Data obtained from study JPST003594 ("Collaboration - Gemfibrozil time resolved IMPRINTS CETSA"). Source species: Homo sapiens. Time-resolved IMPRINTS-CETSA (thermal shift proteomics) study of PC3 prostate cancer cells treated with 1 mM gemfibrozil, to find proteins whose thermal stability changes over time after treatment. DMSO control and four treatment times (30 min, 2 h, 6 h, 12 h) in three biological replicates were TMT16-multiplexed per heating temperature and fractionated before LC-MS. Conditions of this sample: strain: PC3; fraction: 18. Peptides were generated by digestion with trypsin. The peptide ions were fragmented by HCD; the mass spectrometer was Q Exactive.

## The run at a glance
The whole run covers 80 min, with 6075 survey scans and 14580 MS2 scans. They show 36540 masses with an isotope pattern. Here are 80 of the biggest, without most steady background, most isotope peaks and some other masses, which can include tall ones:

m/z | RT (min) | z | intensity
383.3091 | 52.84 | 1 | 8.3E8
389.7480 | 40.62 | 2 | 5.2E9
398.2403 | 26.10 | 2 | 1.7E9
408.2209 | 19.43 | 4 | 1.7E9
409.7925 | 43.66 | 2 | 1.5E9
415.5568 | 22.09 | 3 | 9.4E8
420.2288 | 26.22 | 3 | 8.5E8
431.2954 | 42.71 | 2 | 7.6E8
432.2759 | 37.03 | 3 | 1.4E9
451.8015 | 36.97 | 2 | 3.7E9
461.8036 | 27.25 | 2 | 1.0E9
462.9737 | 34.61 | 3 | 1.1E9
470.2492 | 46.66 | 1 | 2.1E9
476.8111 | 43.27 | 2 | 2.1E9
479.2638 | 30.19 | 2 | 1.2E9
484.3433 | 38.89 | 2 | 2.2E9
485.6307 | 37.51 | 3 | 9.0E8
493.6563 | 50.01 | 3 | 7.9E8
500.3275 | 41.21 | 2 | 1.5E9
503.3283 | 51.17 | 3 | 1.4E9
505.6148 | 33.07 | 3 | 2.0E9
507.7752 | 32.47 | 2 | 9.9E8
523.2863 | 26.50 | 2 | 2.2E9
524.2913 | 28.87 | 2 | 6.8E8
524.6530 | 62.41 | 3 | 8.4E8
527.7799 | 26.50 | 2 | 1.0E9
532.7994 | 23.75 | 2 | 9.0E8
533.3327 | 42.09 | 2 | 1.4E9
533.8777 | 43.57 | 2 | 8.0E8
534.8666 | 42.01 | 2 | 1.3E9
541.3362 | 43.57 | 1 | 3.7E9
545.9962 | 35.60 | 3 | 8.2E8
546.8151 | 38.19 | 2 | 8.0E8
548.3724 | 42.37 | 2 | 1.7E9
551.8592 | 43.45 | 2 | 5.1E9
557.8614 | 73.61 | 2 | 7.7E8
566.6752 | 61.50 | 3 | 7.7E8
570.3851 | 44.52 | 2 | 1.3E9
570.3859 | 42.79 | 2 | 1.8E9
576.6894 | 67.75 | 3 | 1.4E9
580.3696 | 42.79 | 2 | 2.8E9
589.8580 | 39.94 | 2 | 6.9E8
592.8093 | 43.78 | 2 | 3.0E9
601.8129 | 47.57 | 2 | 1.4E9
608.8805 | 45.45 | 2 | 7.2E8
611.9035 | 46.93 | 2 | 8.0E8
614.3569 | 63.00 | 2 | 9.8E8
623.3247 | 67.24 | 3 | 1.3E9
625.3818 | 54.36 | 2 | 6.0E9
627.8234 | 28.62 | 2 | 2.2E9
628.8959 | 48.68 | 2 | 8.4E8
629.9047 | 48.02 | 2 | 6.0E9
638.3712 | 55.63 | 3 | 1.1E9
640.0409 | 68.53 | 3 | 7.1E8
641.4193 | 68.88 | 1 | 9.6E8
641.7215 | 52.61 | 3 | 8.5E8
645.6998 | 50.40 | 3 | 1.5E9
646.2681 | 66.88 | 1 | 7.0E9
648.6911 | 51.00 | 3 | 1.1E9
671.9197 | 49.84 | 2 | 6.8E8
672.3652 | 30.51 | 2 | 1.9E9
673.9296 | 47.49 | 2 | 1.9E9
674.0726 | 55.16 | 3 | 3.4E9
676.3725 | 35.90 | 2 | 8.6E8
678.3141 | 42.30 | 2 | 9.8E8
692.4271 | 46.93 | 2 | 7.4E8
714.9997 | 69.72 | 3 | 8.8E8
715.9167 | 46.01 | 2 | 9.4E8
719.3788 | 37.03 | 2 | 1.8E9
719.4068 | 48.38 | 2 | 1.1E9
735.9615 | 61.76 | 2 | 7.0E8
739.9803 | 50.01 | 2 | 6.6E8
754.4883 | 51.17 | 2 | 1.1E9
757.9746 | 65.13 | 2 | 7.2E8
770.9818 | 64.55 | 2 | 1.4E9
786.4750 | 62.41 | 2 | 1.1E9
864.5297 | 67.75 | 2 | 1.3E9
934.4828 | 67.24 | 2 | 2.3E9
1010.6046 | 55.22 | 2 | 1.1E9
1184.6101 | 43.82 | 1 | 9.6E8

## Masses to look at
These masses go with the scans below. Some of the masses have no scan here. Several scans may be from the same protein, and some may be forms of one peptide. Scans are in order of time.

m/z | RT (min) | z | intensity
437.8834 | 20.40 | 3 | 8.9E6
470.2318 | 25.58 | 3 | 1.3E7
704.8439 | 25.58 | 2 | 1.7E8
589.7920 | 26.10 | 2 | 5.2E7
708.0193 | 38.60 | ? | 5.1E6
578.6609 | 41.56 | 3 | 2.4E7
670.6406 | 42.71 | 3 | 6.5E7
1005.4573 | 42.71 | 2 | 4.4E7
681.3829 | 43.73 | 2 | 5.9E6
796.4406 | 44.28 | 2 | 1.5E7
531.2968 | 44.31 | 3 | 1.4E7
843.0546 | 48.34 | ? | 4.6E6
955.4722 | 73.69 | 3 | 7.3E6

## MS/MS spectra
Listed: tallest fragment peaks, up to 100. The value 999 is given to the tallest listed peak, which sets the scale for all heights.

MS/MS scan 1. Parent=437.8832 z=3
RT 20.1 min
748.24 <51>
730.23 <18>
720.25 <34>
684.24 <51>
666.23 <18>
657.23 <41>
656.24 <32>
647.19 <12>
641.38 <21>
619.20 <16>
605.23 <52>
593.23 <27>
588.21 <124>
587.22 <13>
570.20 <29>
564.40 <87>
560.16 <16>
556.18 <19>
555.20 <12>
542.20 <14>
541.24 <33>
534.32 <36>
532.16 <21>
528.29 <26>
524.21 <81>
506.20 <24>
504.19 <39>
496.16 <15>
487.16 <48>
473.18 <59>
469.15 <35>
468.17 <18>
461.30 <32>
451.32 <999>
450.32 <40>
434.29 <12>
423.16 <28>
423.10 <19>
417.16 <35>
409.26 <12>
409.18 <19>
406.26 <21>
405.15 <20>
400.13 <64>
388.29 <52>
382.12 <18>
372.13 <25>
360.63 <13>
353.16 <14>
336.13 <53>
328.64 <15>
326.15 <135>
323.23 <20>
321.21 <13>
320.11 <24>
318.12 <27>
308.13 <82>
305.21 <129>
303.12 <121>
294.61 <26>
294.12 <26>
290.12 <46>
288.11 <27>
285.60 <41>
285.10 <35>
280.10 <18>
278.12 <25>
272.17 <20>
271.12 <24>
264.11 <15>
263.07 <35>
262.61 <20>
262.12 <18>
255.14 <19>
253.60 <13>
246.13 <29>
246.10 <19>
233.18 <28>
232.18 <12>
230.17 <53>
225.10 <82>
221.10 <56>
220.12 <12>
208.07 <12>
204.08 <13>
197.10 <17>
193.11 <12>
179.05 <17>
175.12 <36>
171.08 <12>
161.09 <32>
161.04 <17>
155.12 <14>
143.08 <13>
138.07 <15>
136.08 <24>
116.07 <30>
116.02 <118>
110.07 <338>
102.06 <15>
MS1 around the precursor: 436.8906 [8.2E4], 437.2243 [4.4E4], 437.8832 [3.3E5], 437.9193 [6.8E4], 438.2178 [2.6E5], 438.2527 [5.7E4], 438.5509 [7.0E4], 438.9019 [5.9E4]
Best candidate: TSHM(+15.99)DC(+57.02)IK(+304.21) (confidence 0.98)
Interpreted peaks: y1 = 451.32, H immonium = 110.07, b3 = 326.15, whole tag = 305.21, b5 = 588.21, y2 = 564.40, internal SH = 225.10, b3-H2O = 308.13, b5-CH4SO = 524.21, internal HM(+15.99)D = 400.13, b4 = 473.18, b6-CH4SO = 684.24, b6 = 748.24, internal SHM(+15.99)D = 487.16, b5-H2O(2+) = 285.60, internal HM(+15.99) = 285.10, internal M(+15.99)D = 263.07, a6 = 720.25, a2 = 161.09, b5-H2O = 570.20, b5(2+) = 294.61, internal SHM(+15.99) = 372.13, internal M(+15.99)DC(+57.02) = 423.10, b4-CH4SO = 409.18, b6-H2O = 730.23, internal SH-CO = 197.10, internal HM(+15.99)DC(+57.02) = 560.16, y1-NH3 = 434.29, b2-H2O = 171.08

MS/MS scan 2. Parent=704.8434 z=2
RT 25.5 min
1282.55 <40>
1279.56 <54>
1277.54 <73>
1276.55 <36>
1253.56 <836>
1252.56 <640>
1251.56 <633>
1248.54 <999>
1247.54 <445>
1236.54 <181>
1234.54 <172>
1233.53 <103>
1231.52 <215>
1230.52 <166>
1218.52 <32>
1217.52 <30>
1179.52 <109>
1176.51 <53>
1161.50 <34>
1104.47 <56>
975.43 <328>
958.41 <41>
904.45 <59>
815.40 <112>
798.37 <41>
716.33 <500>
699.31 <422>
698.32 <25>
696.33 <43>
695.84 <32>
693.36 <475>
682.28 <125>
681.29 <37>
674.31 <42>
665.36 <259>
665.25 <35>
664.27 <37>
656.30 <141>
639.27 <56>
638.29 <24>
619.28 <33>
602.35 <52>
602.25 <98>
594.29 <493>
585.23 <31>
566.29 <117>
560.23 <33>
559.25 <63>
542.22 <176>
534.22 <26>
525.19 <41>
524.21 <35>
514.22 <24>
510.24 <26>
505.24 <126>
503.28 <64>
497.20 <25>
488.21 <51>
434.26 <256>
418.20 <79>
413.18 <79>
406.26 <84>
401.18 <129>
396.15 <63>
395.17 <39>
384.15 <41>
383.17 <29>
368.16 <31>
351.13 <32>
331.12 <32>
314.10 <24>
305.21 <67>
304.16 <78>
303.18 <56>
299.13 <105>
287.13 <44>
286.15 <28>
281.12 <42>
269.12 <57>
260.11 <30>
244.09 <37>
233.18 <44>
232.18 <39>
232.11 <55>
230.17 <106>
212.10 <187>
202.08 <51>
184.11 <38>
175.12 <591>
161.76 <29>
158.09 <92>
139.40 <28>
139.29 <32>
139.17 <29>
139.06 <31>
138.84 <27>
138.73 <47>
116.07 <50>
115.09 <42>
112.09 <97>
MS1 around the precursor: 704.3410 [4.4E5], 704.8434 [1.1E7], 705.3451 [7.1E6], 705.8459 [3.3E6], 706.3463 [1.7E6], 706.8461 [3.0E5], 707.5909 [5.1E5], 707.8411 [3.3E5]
Best candidate: (+304.21)-EC(+57.02)VPNSNER (confidence 0.99)
Interpreted peaks: y1 = 175.12, y6 = 716.33, b2 = 594.29, b3 = 693.36, y6-NH3 = 699.31, y8 = 975.43, a3 = 665.36, b1 = 434.26, internal PNSNE = 542.22, y3-NH3 = 401.18, y4 = 505.24, a2 = 566.29, y7 = 815.40, internal PNS = 299.13, y5-NH3 = 602.25, R-NH3 immonium = 112.09, y1-NH3 = 158.09, a1 = 406.26, internal PNSN = 413.18, y3 = 418.20, y2 = 304.16, whole tag = 305.21, b5 = 904.45, y4-NH3 = 488.21, y2-NH3 = 287.13, parent-NH3(2+) = 696.33, internal PNS-H2O = 281.12, y7-NH3 = 798.37, y8-NH3 = 958.41, y5 = 619.28, internal SNE = 331.12, parent-H2O(2+) = 695.84, y2-H2O = 286.15, y6-H2O = 698.32

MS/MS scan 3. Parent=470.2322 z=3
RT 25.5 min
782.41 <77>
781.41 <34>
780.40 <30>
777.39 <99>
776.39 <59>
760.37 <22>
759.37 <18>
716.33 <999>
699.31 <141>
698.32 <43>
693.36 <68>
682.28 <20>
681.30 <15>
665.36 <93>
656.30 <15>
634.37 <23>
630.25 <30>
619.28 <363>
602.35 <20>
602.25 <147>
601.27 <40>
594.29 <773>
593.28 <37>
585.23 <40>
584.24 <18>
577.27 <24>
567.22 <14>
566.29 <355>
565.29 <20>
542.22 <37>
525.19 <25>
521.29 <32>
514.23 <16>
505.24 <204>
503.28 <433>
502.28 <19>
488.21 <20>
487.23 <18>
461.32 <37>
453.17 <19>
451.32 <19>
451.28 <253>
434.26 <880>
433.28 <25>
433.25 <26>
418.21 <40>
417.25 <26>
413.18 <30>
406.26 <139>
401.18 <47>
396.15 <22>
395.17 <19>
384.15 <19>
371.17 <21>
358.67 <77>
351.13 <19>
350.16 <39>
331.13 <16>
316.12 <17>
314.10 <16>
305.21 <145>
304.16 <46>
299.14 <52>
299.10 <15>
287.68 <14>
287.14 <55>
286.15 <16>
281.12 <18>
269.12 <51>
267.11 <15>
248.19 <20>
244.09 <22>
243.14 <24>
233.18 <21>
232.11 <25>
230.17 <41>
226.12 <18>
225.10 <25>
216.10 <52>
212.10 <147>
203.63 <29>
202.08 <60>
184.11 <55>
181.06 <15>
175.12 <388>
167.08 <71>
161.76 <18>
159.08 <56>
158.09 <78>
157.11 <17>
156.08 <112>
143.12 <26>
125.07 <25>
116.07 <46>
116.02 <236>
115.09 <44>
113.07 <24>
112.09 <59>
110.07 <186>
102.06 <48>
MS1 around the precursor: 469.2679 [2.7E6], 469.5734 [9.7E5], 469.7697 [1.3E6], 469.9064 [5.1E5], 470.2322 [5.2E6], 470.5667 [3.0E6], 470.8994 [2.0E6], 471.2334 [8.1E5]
The same neutral mass as scan 2, in a different charge state and at about the same time. The peaks in common include that scan's b2, b3, y1, y2, y3, y4, y5 and y6.
Best candidate: (+304.21)-EC(+57.02)VPNSNER (confidence 0.99)
Interpreted peaks: y6 = 716.33, b1 = 434.26, b2 = 594.29, y1 = 175.12, y5 = 619.28, a2 = 566.29, y4 = 505.24, internal PN = 212.10, y5-NH3 = 602.25, whole tag = 305.21, y6-NH3 = 699.31, a1 = 406.26, a3 = 665.36, y1-NH3 = 158.09, y6(2+) = 358.67, b3 = 693.36, internal NS = 202.08, R-NH3 immonium = 112.09, y2-NH3 = 287.14, internal PN-CO = 184.11, internal NE-CO = 216.10, internal PNS = 299.14, E immonium = 102.06, y3-NH3 = 401.18, y2 = 304.16, y6-H2O = 698.32, y3 = 418.21, y5-H2O = 601.27, y6-NH3(2+) = 350.16, internal PNSNE = 542.22, internal PNSN = 413.18, internal NE = 244.09, y4-H2O = 487.23, internal PNS-H2O = 281.12, y1-H2O = 157.11, internal NSN = 316.12, internal SNE = 331.13, y2-H2O = 286.15

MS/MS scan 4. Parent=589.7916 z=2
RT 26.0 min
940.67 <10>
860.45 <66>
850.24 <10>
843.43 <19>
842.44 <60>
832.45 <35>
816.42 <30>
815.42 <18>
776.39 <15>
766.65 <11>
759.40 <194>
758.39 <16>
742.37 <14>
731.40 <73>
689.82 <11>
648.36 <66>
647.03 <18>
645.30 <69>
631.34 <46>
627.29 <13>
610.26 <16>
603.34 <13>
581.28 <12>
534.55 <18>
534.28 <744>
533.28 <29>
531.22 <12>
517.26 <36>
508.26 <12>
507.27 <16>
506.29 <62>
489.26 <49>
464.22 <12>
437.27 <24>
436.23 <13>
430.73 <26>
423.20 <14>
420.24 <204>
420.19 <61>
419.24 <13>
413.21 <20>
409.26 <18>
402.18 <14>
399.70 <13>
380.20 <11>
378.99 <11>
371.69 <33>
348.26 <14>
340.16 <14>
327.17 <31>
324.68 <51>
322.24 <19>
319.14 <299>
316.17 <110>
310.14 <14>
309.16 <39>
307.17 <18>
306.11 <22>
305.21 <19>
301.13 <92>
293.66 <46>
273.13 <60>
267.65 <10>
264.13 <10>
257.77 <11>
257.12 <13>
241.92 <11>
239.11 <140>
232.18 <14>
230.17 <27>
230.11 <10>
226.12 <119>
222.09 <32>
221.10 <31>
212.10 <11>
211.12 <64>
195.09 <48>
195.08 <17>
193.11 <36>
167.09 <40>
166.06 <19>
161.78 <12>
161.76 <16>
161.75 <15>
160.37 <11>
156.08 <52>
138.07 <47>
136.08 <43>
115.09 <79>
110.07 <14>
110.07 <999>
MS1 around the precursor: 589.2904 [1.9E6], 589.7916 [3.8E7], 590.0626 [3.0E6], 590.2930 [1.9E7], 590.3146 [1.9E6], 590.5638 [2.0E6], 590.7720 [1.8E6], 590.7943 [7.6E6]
Best candidate: (+304.21)-DNPQTHY (confidence 0.90)
Interpreted peaks: H immonium = 110.07, b2 = 534.28, y2 = 319.14, b1 = 420.24, b4 = 759.40, internal TH = 239.11, internal PQ = 226.12, y2-H2O = 301.13, a4 = 731.40, y5 = 645.30, b5 = 860.45, internal TH-CO = 211.12, a2 = 506.29, y3 = 420.19, b5-H2O = 842.44, b3 = 631.34, Y immonium = 136.08, internal PQT-H2O = 309.16, b2-NH3 = 517.26, a5 = 832.45, internal TH-H2O = 221.10, internal PQT = 327.17, whole tag = 305.21, internal NPQ = 340.16, y3-H2O = 402.18, b4-NH3 = 742.37, y5-H2O = 627.29, a3 = 603.34, internal PQTH = 464.22, parent-NH3(2+) = 581.28, y4-NH3 = 531.22, internal NP = 212.10, internal QT = 230.11

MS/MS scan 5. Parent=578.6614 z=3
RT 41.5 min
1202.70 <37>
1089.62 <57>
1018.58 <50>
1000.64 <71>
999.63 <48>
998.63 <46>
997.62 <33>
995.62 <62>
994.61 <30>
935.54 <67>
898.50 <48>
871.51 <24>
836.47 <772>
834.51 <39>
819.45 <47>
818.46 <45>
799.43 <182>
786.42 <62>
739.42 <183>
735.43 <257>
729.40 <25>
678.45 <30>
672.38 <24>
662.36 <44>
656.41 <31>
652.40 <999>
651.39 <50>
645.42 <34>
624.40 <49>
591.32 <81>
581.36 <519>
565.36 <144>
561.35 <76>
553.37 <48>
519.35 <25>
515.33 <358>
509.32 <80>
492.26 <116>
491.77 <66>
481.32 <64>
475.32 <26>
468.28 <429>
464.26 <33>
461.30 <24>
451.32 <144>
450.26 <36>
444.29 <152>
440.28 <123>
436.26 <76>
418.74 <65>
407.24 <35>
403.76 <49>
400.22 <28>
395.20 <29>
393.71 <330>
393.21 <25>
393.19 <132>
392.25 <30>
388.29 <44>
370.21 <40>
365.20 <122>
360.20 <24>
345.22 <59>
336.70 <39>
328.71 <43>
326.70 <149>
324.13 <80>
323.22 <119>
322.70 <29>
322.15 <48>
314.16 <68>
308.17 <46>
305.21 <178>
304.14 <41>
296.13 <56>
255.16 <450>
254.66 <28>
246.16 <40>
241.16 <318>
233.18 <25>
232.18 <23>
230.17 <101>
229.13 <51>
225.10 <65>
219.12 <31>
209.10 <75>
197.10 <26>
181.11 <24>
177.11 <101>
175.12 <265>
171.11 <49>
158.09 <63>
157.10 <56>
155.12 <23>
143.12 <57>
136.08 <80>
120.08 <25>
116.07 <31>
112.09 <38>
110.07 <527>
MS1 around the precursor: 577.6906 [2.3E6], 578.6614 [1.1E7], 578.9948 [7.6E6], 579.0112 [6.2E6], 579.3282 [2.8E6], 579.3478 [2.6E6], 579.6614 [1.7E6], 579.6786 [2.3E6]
Best candidate: (+304.21)-YLAM(+15.99)VPSHAVVAR (confidence 0.99)
Interpreted peaks: b3 = 652.40, y8 = 836.47, H immonium = 110.07, b2 = 581.36, b1 = 468.28, y5 = 515.33, y1 = 175.12, b4-CH4SO = 735.43, y7 = 739.42, b4 = 799.43, whole tag = 305.21, y4 = 444.29, y6(2+) = 326.70, internal PSHA = 393.19, a1 = 440.28, internal PSHAV = 492.26, internal PSHAVV = 591.32, Y immonium = 136.08, internal HA = 209.10, y9 = 935.54, internal SH = 225.10, y8(2+) = 418.74, y1-NH3 = 158.09, y3 = 345.22, y11-CH4SO = 1089.62, internal AV-CO = 143.12, internal SHA = 296.13, y2-NH3 = 229.13, y10-CH4SO = 1018.58, internal AV = 171.11, a3 = 624.40, b5 = 898.50, a2 = 553.37, internal PSH = 322.15, y8-NH3 = 819.45, internal HAV = 308.17, y8-H2O = 818.46, internal PSH-H2O = 304.14, y7(2+) = 370.21, y2 = 246.16, b5-CH4SO = 834.51, R-NH3 immonium = 112.09, y12-CH4SO = 1202.70, internal HAVV = 407.24, internal SHAV = 395.20, internal SH-CO = 197.10, internal HA-CO = 181.11

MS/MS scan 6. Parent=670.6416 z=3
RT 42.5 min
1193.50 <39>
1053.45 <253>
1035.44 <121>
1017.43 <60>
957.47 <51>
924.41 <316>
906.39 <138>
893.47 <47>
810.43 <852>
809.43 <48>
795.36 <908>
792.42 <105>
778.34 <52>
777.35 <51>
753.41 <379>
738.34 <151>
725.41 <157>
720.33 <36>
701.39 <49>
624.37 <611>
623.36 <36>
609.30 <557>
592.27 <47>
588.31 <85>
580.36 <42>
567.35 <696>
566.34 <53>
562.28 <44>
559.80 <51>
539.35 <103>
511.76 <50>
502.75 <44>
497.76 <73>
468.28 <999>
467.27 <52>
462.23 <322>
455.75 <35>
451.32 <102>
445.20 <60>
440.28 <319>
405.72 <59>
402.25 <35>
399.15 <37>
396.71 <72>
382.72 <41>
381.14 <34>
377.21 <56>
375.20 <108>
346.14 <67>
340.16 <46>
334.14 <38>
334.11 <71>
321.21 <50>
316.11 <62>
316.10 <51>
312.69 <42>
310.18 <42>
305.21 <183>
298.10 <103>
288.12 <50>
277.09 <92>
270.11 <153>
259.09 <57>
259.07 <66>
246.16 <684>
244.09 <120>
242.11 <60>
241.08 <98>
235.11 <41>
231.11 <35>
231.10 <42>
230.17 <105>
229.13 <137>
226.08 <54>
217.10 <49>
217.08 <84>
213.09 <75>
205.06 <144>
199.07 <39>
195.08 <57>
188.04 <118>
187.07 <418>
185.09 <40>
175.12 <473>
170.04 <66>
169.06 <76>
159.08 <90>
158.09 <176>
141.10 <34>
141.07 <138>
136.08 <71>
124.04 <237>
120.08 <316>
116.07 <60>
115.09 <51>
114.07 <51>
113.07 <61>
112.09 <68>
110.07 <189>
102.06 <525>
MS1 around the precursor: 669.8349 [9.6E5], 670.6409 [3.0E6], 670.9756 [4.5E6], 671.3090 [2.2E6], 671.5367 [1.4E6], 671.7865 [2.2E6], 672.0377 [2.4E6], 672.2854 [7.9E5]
Best candidate: (+304.21)-YVGEGM(+15.99)EEGEFSEAR (confidence 0.99)
Interpreted peaks: b1 = 468.28, y7 = 795.36, b5 = 810.43, b2 = 567.35, y2 = 246.16, b3 = 624.37, y5 = 609.30, E immonium = 102.06, y1 = 175.12, internal GE = 187.07, b4 = 753.41, y4 = 462.23, a1 = 440.28, F immonium = 120.08, y8 = 924.41, y9 = 1053.45, whole tag = 305.21, y1-NH3 = 158.09, a4 = 725.41, internal SEA-H2O = 270.11, y6 = 738.34, internal GM(+15.99) = 205.06, y8-H2O = 906.39, y2-NH3 = 229.13, y9-H2O = 1035.44, internal GEG = 244.09, y3 = 375.20, b5-H2O = 792.42, a2 = 539.35, internal EEG-H2O = 298.10, internal EE-H2O = 241.08, internal M(+15.99)E = 277.09, internal GE-CO = 159.08, internal SE = 217.08, internal GE-H2O = 169.06, Y immonium = 136.08, internal EGM(+15.99) = 334.11, R-NH3 immonium = 112.09, internal M(+15.99)E-H2O = 259.07, internal EEG = 316.11, y4-NH3 = 445.20, internal EE = 259.09, internal GEG-H2O = 226.08, y7-NH3 = 778.34, internal EGM(+15.99)-H2O = 316.10, y7-H2O = 777.35, b6 = 957.47, internal SEA = 288.12, internal FS-H2O = 217.10, b6-CH4SO = 893.47, y5-NH3 = 592.27, internal EE-CO = 231.10, internal FS = 235.11, y11-CH4SO = 1193.50, internal SE-H2O = 199.07, internal GEF = 334.14, y6-H2O = 720.33

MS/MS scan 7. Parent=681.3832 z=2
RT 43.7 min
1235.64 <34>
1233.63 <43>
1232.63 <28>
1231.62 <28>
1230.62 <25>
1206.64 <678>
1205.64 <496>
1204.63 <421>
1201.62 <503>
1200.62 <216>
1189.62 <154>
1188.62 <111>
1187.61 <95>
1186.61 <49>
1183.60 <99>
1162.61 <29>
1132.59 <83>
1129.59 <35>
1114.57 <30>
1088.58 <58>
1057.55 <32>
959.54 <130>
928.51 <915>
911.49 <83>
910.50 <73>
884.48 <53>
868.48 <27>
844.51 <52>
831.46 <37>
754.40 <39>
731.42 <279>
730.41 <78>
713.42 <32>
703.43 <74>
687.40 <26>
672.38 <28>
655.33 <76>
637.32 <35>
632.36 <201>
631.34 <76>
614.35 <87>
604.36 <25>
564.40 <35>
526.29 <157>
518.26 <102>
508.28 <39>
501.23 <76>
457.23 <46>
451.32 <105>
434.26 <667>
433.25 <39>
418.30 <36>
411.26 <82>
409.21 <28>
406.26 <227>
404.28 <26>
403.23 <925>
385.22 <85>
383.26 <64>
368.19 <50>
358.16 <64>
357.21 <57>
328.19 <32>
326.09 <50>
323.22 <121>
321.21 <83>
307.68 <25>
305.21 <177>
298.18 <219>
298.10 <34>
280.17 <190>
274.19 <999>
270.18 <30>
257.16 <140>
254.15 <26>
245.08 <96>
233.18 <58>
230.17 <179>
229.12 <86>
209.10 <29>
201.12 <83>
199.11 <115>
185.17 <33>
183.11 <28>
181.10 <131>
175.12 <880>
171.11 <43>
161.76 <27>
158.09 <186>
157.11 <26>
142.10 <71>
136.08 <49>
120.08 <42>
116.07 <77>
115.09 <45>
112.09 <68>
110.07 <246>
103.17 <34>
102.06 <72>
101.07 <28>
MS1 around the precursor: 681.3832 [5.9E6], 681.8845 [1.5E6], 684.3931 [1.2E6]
Best candidate: (+304.21)-EPTVIDEVR (confidence 0.99)
Interpreted peaks: y2 = 274.19, y3 = 403.23, y8 = 928.51, y1 = 175.12, b1 = 434.26, b4 = 731.42, a1 = 406.26, internal PTV = 298.18, b3 = 632.36, internal PTV-H2O = 280.17, y1-NH3 = 158.09, whole tag = 305.21, internal PTVID = 526.29, y2-NH3 = 257.16, internal PT-H2O = 181.10, b6 = 959.54, internal PT = 199.11, y4 = 518.26, internal DE = 245.08, b3-H2O = 614.35, internal ID = 229.12, y3-H2O = 385.22, y8-NH3 = 911.49, internal TV = 201.12, internal PTVI = 411.26, y6 = 730.41, y4-NH3 = 501.23, internal PTVIDE = 655.33, y5 = 631.34, a4 = 703.43, y8-H2O = 910.50, E immonium = 102.06, R-NH3 immonium = 112.09, internal IDE = 358.16, b7 = 1088.58, b5 = 844.51, internal VIDE = 457.23, internal PT-CO = 171.11, y7 = 831.46, internal VID = 328.19, b4-H2O = 713.42, internal TV-H2O = 183.11, parent-H2O(2+) = 672.38, y1-H2O = 157.11, a3 = 604.36

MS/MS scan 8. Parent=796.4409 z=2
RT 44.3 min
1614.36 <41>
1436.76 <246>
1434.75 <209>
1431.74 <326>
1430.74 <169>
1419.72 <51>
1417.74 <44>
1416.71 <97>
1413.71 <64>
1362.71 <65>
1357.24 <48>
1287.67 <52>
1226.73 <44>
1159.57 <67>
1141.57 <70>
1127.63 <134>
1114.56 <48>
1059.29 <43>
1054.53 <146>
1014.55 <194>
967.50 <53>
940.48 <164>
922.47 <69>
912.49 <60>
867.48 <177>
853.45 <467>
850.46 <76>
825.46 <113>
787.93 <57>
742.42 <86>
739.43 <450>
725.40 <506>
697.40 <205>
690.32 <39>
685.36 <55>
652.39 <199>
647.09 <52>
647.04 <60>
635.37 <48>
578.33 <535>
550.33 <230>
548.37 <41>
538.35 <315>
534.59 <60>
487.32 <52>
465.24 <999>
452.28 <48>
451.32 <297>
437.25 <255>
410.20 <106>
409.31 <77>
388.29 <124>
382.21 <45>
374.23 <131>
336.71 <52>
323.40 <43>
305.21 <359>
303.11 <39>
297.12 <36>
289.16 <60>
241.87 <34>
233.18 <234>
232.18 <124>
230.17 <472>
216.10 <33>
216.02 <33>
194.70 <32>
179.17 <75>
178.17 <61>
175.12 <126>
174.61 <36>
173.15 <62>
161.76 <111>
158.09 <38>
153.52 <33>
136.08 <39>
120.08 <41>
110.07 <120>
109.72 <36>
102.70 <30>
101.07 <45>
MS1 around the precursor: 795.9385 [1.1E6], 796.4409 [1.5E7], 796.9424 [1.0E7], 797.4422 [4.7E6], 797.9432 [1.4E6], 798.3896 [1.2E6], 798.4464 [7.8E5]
Best candidate: (+304.21)-C(+57.02)LFQSNSK(+304.21) (confidence 0.99)
Interpreted peaks: b1 = 465.24, b2 = 578.33, b3 = 725.40, b4 = 853.45, y4 = 739.43, whole tag = 305.21, y2 = 538.35, y1 = 451.32, a1 = 437.25, a2 = 550.33, a3 = 697.40, y3 = 652.39, y6 = 1014.55, y5 = 867.48, b5 = 940.48, b6 = 1054.53, y7 = 1127.63, a4 = 825.46, y5-NH3 = 850.46, b7 = 1141.57, b5-H2O = 922.47, a5 = 912.49, parent-NH3(2+) = 787.93, y3-NH3 = 635.37, Q immonium = 101.07, F immonium = 120.08, internal QS = 216.10

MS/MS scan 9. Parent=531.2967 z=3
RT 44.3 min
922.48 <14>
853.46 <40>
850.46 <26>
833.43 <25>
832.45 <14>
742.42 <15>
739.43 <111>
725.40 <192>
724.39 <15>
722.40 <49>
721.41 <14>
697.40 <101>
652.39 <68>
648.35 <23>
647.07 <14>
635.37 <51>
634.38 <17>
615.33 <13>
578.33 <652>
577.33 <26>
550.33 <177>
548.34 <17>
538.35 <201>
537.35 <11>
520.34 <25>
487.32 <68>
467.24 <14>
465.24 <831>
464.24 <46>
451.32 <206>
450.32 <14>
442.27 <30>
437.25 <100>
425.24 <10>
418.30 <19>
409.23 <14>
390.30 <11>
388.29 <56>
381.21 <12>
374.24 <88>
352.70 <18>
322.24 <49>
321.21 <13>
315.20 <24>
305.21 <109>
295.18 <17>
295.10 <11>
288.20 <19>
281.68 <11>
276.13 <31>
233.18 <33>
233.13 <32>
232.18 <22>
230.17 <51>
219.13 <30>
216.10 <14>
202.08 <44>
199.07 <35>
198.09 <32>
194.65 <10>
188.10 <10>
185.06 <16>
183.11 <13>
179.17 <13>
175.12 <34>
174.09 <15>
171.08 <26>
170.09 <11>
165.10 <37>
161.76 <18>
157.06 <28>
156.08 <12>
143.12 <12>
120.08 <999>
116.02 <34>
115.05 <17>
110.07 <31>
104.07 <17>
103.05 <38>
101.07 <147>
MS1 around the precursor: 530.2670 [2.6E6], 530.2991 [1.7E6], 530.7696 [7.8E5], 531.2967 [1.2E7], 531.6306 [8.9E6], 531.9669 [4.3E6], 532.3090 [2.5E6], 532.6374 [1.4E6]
Same neutral mass as scan 8, in a different charge state and at about the same time. Shared peaks include scan 8's b1, b2, b3, b4, y1, y2, y3 and y4.
Best candidate: (+304.21)-C(+57.02)LFQSNSK(+304.21) (confidence 0.99)
Interpreted peaks: F immonium = 120.08, b1 = 465.24, b2 = 578.33, y1 = 451.32, y2 = 538.35, b3 = 725.40, a2 = 550.33, Q immonium = 101.07, y4 = 739.43, whole tag = 305.21, a3 = 697.40, a1 = 437.25, y3 = 652.39, y3-NH3 = 635.37, y4-NH3 = 722.40, internal SN = 202.08, b4 = 853.46, internal QS-H2O = 198.09, internal FQ = 276.13, y5-NH3 = 850.46, y2-H2O = 520.34, y3-H2O = 634.38, internal SN-CO = 174.09, b5-H2O = 922.48, internal QS = 216.10, y4-H2O = 721.41, internal QS-CO = 188.10, y5-H2O(2+) = 425.24

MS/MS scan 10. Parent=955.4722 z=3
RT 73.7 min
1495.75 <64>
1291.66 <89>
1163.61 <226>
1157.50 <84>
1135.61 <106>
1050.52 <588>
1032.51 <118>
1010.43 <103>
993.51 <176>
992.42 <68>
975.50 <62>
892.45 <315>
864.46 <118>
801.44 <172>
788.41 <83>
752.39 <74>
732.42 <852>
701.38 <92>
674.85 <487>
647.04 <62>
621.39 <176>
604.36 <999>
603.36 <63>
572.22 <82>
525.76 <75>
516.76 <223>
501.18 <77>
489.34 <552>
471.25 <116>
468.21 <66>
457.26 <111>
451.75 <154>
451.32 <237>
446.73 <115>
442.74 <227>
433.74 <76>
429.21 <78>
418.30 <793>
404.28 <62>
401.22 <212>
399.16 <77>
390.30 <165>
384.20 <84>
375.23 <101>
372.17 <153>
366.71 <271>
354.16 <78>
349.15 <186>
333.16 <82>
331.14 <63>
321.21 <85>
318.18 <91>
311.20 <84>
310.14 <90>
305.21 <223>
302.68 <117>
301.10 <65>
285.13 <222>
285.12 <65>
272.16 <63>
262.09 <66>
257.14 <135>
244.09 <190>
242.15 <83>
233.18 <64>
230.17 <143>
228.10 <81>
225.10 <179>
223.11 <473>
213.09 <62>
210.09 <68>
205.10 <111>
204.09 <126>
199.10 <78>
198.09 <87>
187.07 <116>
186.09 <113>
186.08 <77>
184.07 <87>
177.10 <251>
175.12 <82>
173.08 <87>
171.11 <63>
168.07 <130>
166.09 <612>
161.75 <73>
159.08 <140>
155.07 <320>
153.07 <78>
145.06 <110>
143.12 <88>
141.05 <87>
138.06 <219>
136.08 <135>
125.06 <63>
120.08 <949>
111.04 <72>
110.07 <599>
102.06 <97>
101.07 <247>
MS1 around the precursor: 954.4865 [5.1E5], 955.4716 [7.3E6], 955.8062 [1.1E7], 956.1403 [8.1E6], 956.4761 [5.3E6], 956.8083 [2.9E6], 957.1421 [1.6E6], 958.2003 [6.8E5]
Best candidate: (+304.21)-LADQC(+57.02)TGLQGFLVFHSFGGGTGSGF (confidence 0.99)
Interpreted peaks: b3 = 604.36, F immonium = 120.08, b4 = 732.42, b1 = 418.30, y1 = 166.09, H immonium = 110.07, b7 = 1050.52, b2 = 489.34, y2 = 223.11, b5 = 892.45, Q immonium = 101.07, b8 = 1163.61, whole tag = 305.21, internal FH = 285.13, internal DQ = 244.09, y4-H2O = 349.15, internal HS = 225.10, b6 = 993.51, a1 = 390.30, internal FHS = 372.17, internal TG = 159.08, internal FH-CO = 257.14, b7-H2O = 1032.51, a5 = 864.46, internal AD = 187.07, internal QG = 186.09, y2-H2O = 205.10, internal GS = 145.06, a8 = 1135.61, y11 = 1010.43, internal GFL = 318.18, y3 = 310.14, b9 = 1291.66, internal GL-CO = 143.12, internal VFH = 384.20, y12 = 1157.50, internal LQ = 242.15, internal QGF = 333.16, internal FHS-H2O = 354.16, y11-H2O = 992.42, y5 = 468.21, internal C(+57.02)T = 262.09, b11 = 1495.75, internal GL = 171.11, internal TGL = 272.16, b6-H2O = 975.50

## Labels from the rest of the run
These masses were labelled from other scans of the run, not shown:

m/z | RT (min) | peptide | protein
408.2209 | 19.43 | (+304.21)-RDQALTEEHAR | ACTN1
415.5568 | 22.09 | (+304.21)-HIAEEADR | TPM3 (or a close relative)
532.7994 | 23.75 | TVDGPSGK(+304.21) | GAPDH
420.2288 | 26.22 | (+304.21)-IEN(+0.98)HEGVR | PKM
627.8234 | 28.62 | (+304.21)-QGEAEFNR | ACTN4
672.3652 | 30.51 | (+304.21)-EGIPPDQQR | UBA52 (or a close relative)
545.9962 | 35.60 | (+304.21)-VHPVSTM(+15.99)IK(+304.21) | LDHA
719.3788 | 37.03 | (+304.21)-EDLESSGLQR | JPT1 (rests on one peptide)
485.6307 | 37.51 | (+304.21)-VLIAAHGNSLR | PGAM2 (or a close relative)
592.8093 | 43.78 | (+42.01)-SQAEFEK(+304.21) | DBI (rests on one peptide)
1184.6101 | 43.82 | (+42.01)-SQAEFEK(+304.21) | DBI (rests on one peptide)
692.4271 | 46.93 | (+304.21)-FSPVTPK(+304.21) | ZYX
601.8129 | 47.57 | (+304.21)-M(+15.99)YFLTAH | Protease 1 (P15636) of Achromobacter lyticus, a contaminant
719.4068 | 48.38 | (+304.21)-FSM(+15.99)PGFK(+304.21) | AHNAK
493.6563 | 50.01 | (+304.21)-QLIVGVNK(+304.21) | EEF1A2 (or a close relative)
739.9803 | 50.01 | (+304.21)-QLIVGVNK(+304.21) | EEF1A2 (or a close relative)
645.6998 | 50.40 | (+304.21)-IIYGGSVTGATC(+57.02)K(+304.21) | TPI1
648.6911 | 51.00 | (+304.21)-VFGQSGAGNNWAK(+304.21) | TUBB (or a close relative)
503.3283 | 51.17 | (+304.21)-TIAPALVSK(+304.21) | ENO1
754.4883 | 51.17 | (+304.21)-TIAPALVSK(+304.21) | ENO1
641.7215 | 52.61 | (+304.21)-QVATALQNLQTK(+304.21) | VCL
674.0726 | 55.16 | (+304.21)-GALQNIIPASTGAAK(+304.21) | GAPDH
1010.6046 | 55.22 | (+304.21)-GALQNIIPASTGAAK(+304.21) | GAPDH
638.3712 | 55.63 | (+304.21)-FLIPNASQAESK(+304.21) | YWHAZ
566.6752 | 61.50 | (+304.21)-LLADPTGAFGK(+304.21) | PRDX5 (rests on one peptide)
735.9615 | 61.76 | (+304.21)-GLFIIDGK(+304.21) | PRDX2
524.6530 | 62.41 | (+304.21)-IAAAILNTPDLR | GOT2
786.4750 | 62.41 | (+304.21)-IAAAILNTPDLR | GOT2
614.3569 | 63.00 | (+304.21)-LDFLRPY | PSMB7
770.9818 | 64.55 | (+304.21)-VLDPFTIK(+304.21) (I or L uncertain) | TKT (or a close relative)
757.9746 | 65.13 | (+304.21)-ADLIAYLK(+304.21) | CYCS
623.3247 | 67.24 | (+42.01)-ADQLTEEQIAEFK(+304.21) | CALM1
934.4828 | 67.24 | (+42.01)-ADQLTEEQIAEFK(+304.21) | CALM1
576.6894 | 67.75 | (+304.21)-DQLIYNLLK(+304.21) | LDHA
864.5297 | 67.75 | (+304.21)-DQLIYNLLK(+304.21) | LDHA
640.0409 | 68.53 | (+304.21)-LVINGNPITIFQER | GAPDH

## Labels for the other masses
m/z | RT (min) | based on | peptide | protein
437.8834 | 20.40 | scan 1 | TSHM(+15.99)DC(+57.02)IK(+304.21) | TF of Bos taurus, a contaminant
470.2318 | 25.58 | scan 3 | (+304.21)-EC(+57.02)VPNSNER | TF of Bos taurus, a contaminant
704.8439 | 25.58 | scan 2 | (+304.21)-EC(+57.02)VPNSNER | TF of Bos taurus, a contaminant
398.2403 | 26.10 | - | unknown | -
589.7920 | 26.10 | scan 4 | (+304.21)-DNPQTHY | TF of Bos taurus, a contaminant
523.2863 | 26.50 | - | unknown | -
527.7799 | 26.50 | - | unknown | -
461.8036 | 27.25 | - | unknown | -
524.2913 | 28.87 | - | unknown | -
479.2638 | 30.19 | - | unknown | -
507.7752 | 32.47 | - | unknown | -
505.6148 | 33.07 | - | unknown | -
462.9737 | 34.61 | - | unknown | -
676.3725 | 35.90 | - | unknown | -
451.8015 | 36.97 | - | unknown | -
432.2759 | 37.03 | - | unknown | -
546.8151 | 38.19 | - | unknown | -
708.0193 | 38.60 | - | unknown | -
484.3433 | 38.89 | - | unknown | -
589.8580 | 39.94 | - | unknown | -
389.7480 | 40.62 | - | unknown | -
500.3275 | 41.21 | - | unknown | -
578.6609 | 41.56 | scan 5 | (+304.21)-YLAM(+15.99)VPSHAVVAR | TF of Bos taurus, a contaminant
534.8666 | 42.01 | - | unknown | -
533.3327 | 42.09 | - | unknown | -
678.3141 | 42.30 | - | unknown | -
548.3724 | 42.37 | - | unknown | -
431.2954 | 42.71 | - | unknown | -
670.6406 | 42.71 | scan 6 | (+304.21)-YVGEGM(+15.99)EEGEFSEAR | TUBA1B (or a close relative)
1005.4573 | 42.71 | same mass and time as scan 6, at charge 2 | (+304.21)-YVGEGM(+15.99)EEGEFSEAR | TUBA1B (or a close relative)
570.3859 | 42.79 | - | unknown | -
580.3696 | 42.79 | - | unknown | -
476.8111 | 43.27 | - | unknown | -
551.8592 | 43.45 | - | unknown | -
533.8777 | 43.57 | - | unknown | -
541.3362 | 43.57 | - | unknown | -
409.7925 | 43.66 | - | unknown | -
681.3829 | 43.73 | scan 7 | (+304.21)-EPTVIDEVR | TUBA1B (or a close relative)
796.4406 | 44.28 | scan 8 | (+304.21)-C(+57.02)LFQSNSK(+304.21) | TF of Bos taurus, a contaminant
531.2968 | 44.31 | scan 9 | (+304.21)-C(+57.02)LFQSNSK(+304.21) | TF of Bos taurus, a contaminant
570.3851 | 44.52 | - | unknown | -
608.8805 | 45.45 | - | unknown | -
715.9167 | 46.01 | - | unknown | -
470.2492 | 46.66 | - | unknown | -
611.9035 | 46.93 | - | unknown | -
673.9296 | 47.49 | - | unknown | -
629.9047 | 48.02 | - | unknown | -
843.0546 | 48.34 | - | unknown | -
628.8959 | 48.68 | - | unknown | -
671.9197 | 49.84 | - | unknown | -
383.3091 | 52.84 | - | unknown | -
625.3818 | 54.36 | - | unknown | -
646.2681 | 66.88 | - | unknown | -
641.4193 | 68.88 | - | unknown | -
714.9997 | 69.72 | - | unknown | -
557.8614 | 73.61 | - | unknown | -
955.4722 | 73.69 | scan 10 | (+304.21)-LADQC(+57.02)TGLQGFLVFHSFGGGTGSGF | TUBA1B (or a close relative)

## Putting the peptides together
- Scans 1, 2, 3, 4, 5, 8 and 9: 5 peptides of Serotransferrin (TF, Q29443, Bos taurus), a common contaminant. These scans cover residues 61-68, 107-113, 265-277, 531-539 and 646-653 of its 704 residues.
- Scans 6, 7 and 10: 3 peptides of Tubulin alpha-1B chain (TUBA1B, P68363). These scans cover residues 71-79, 125-149 and 408-422 of its 451 residues. Each could also come from a close relative.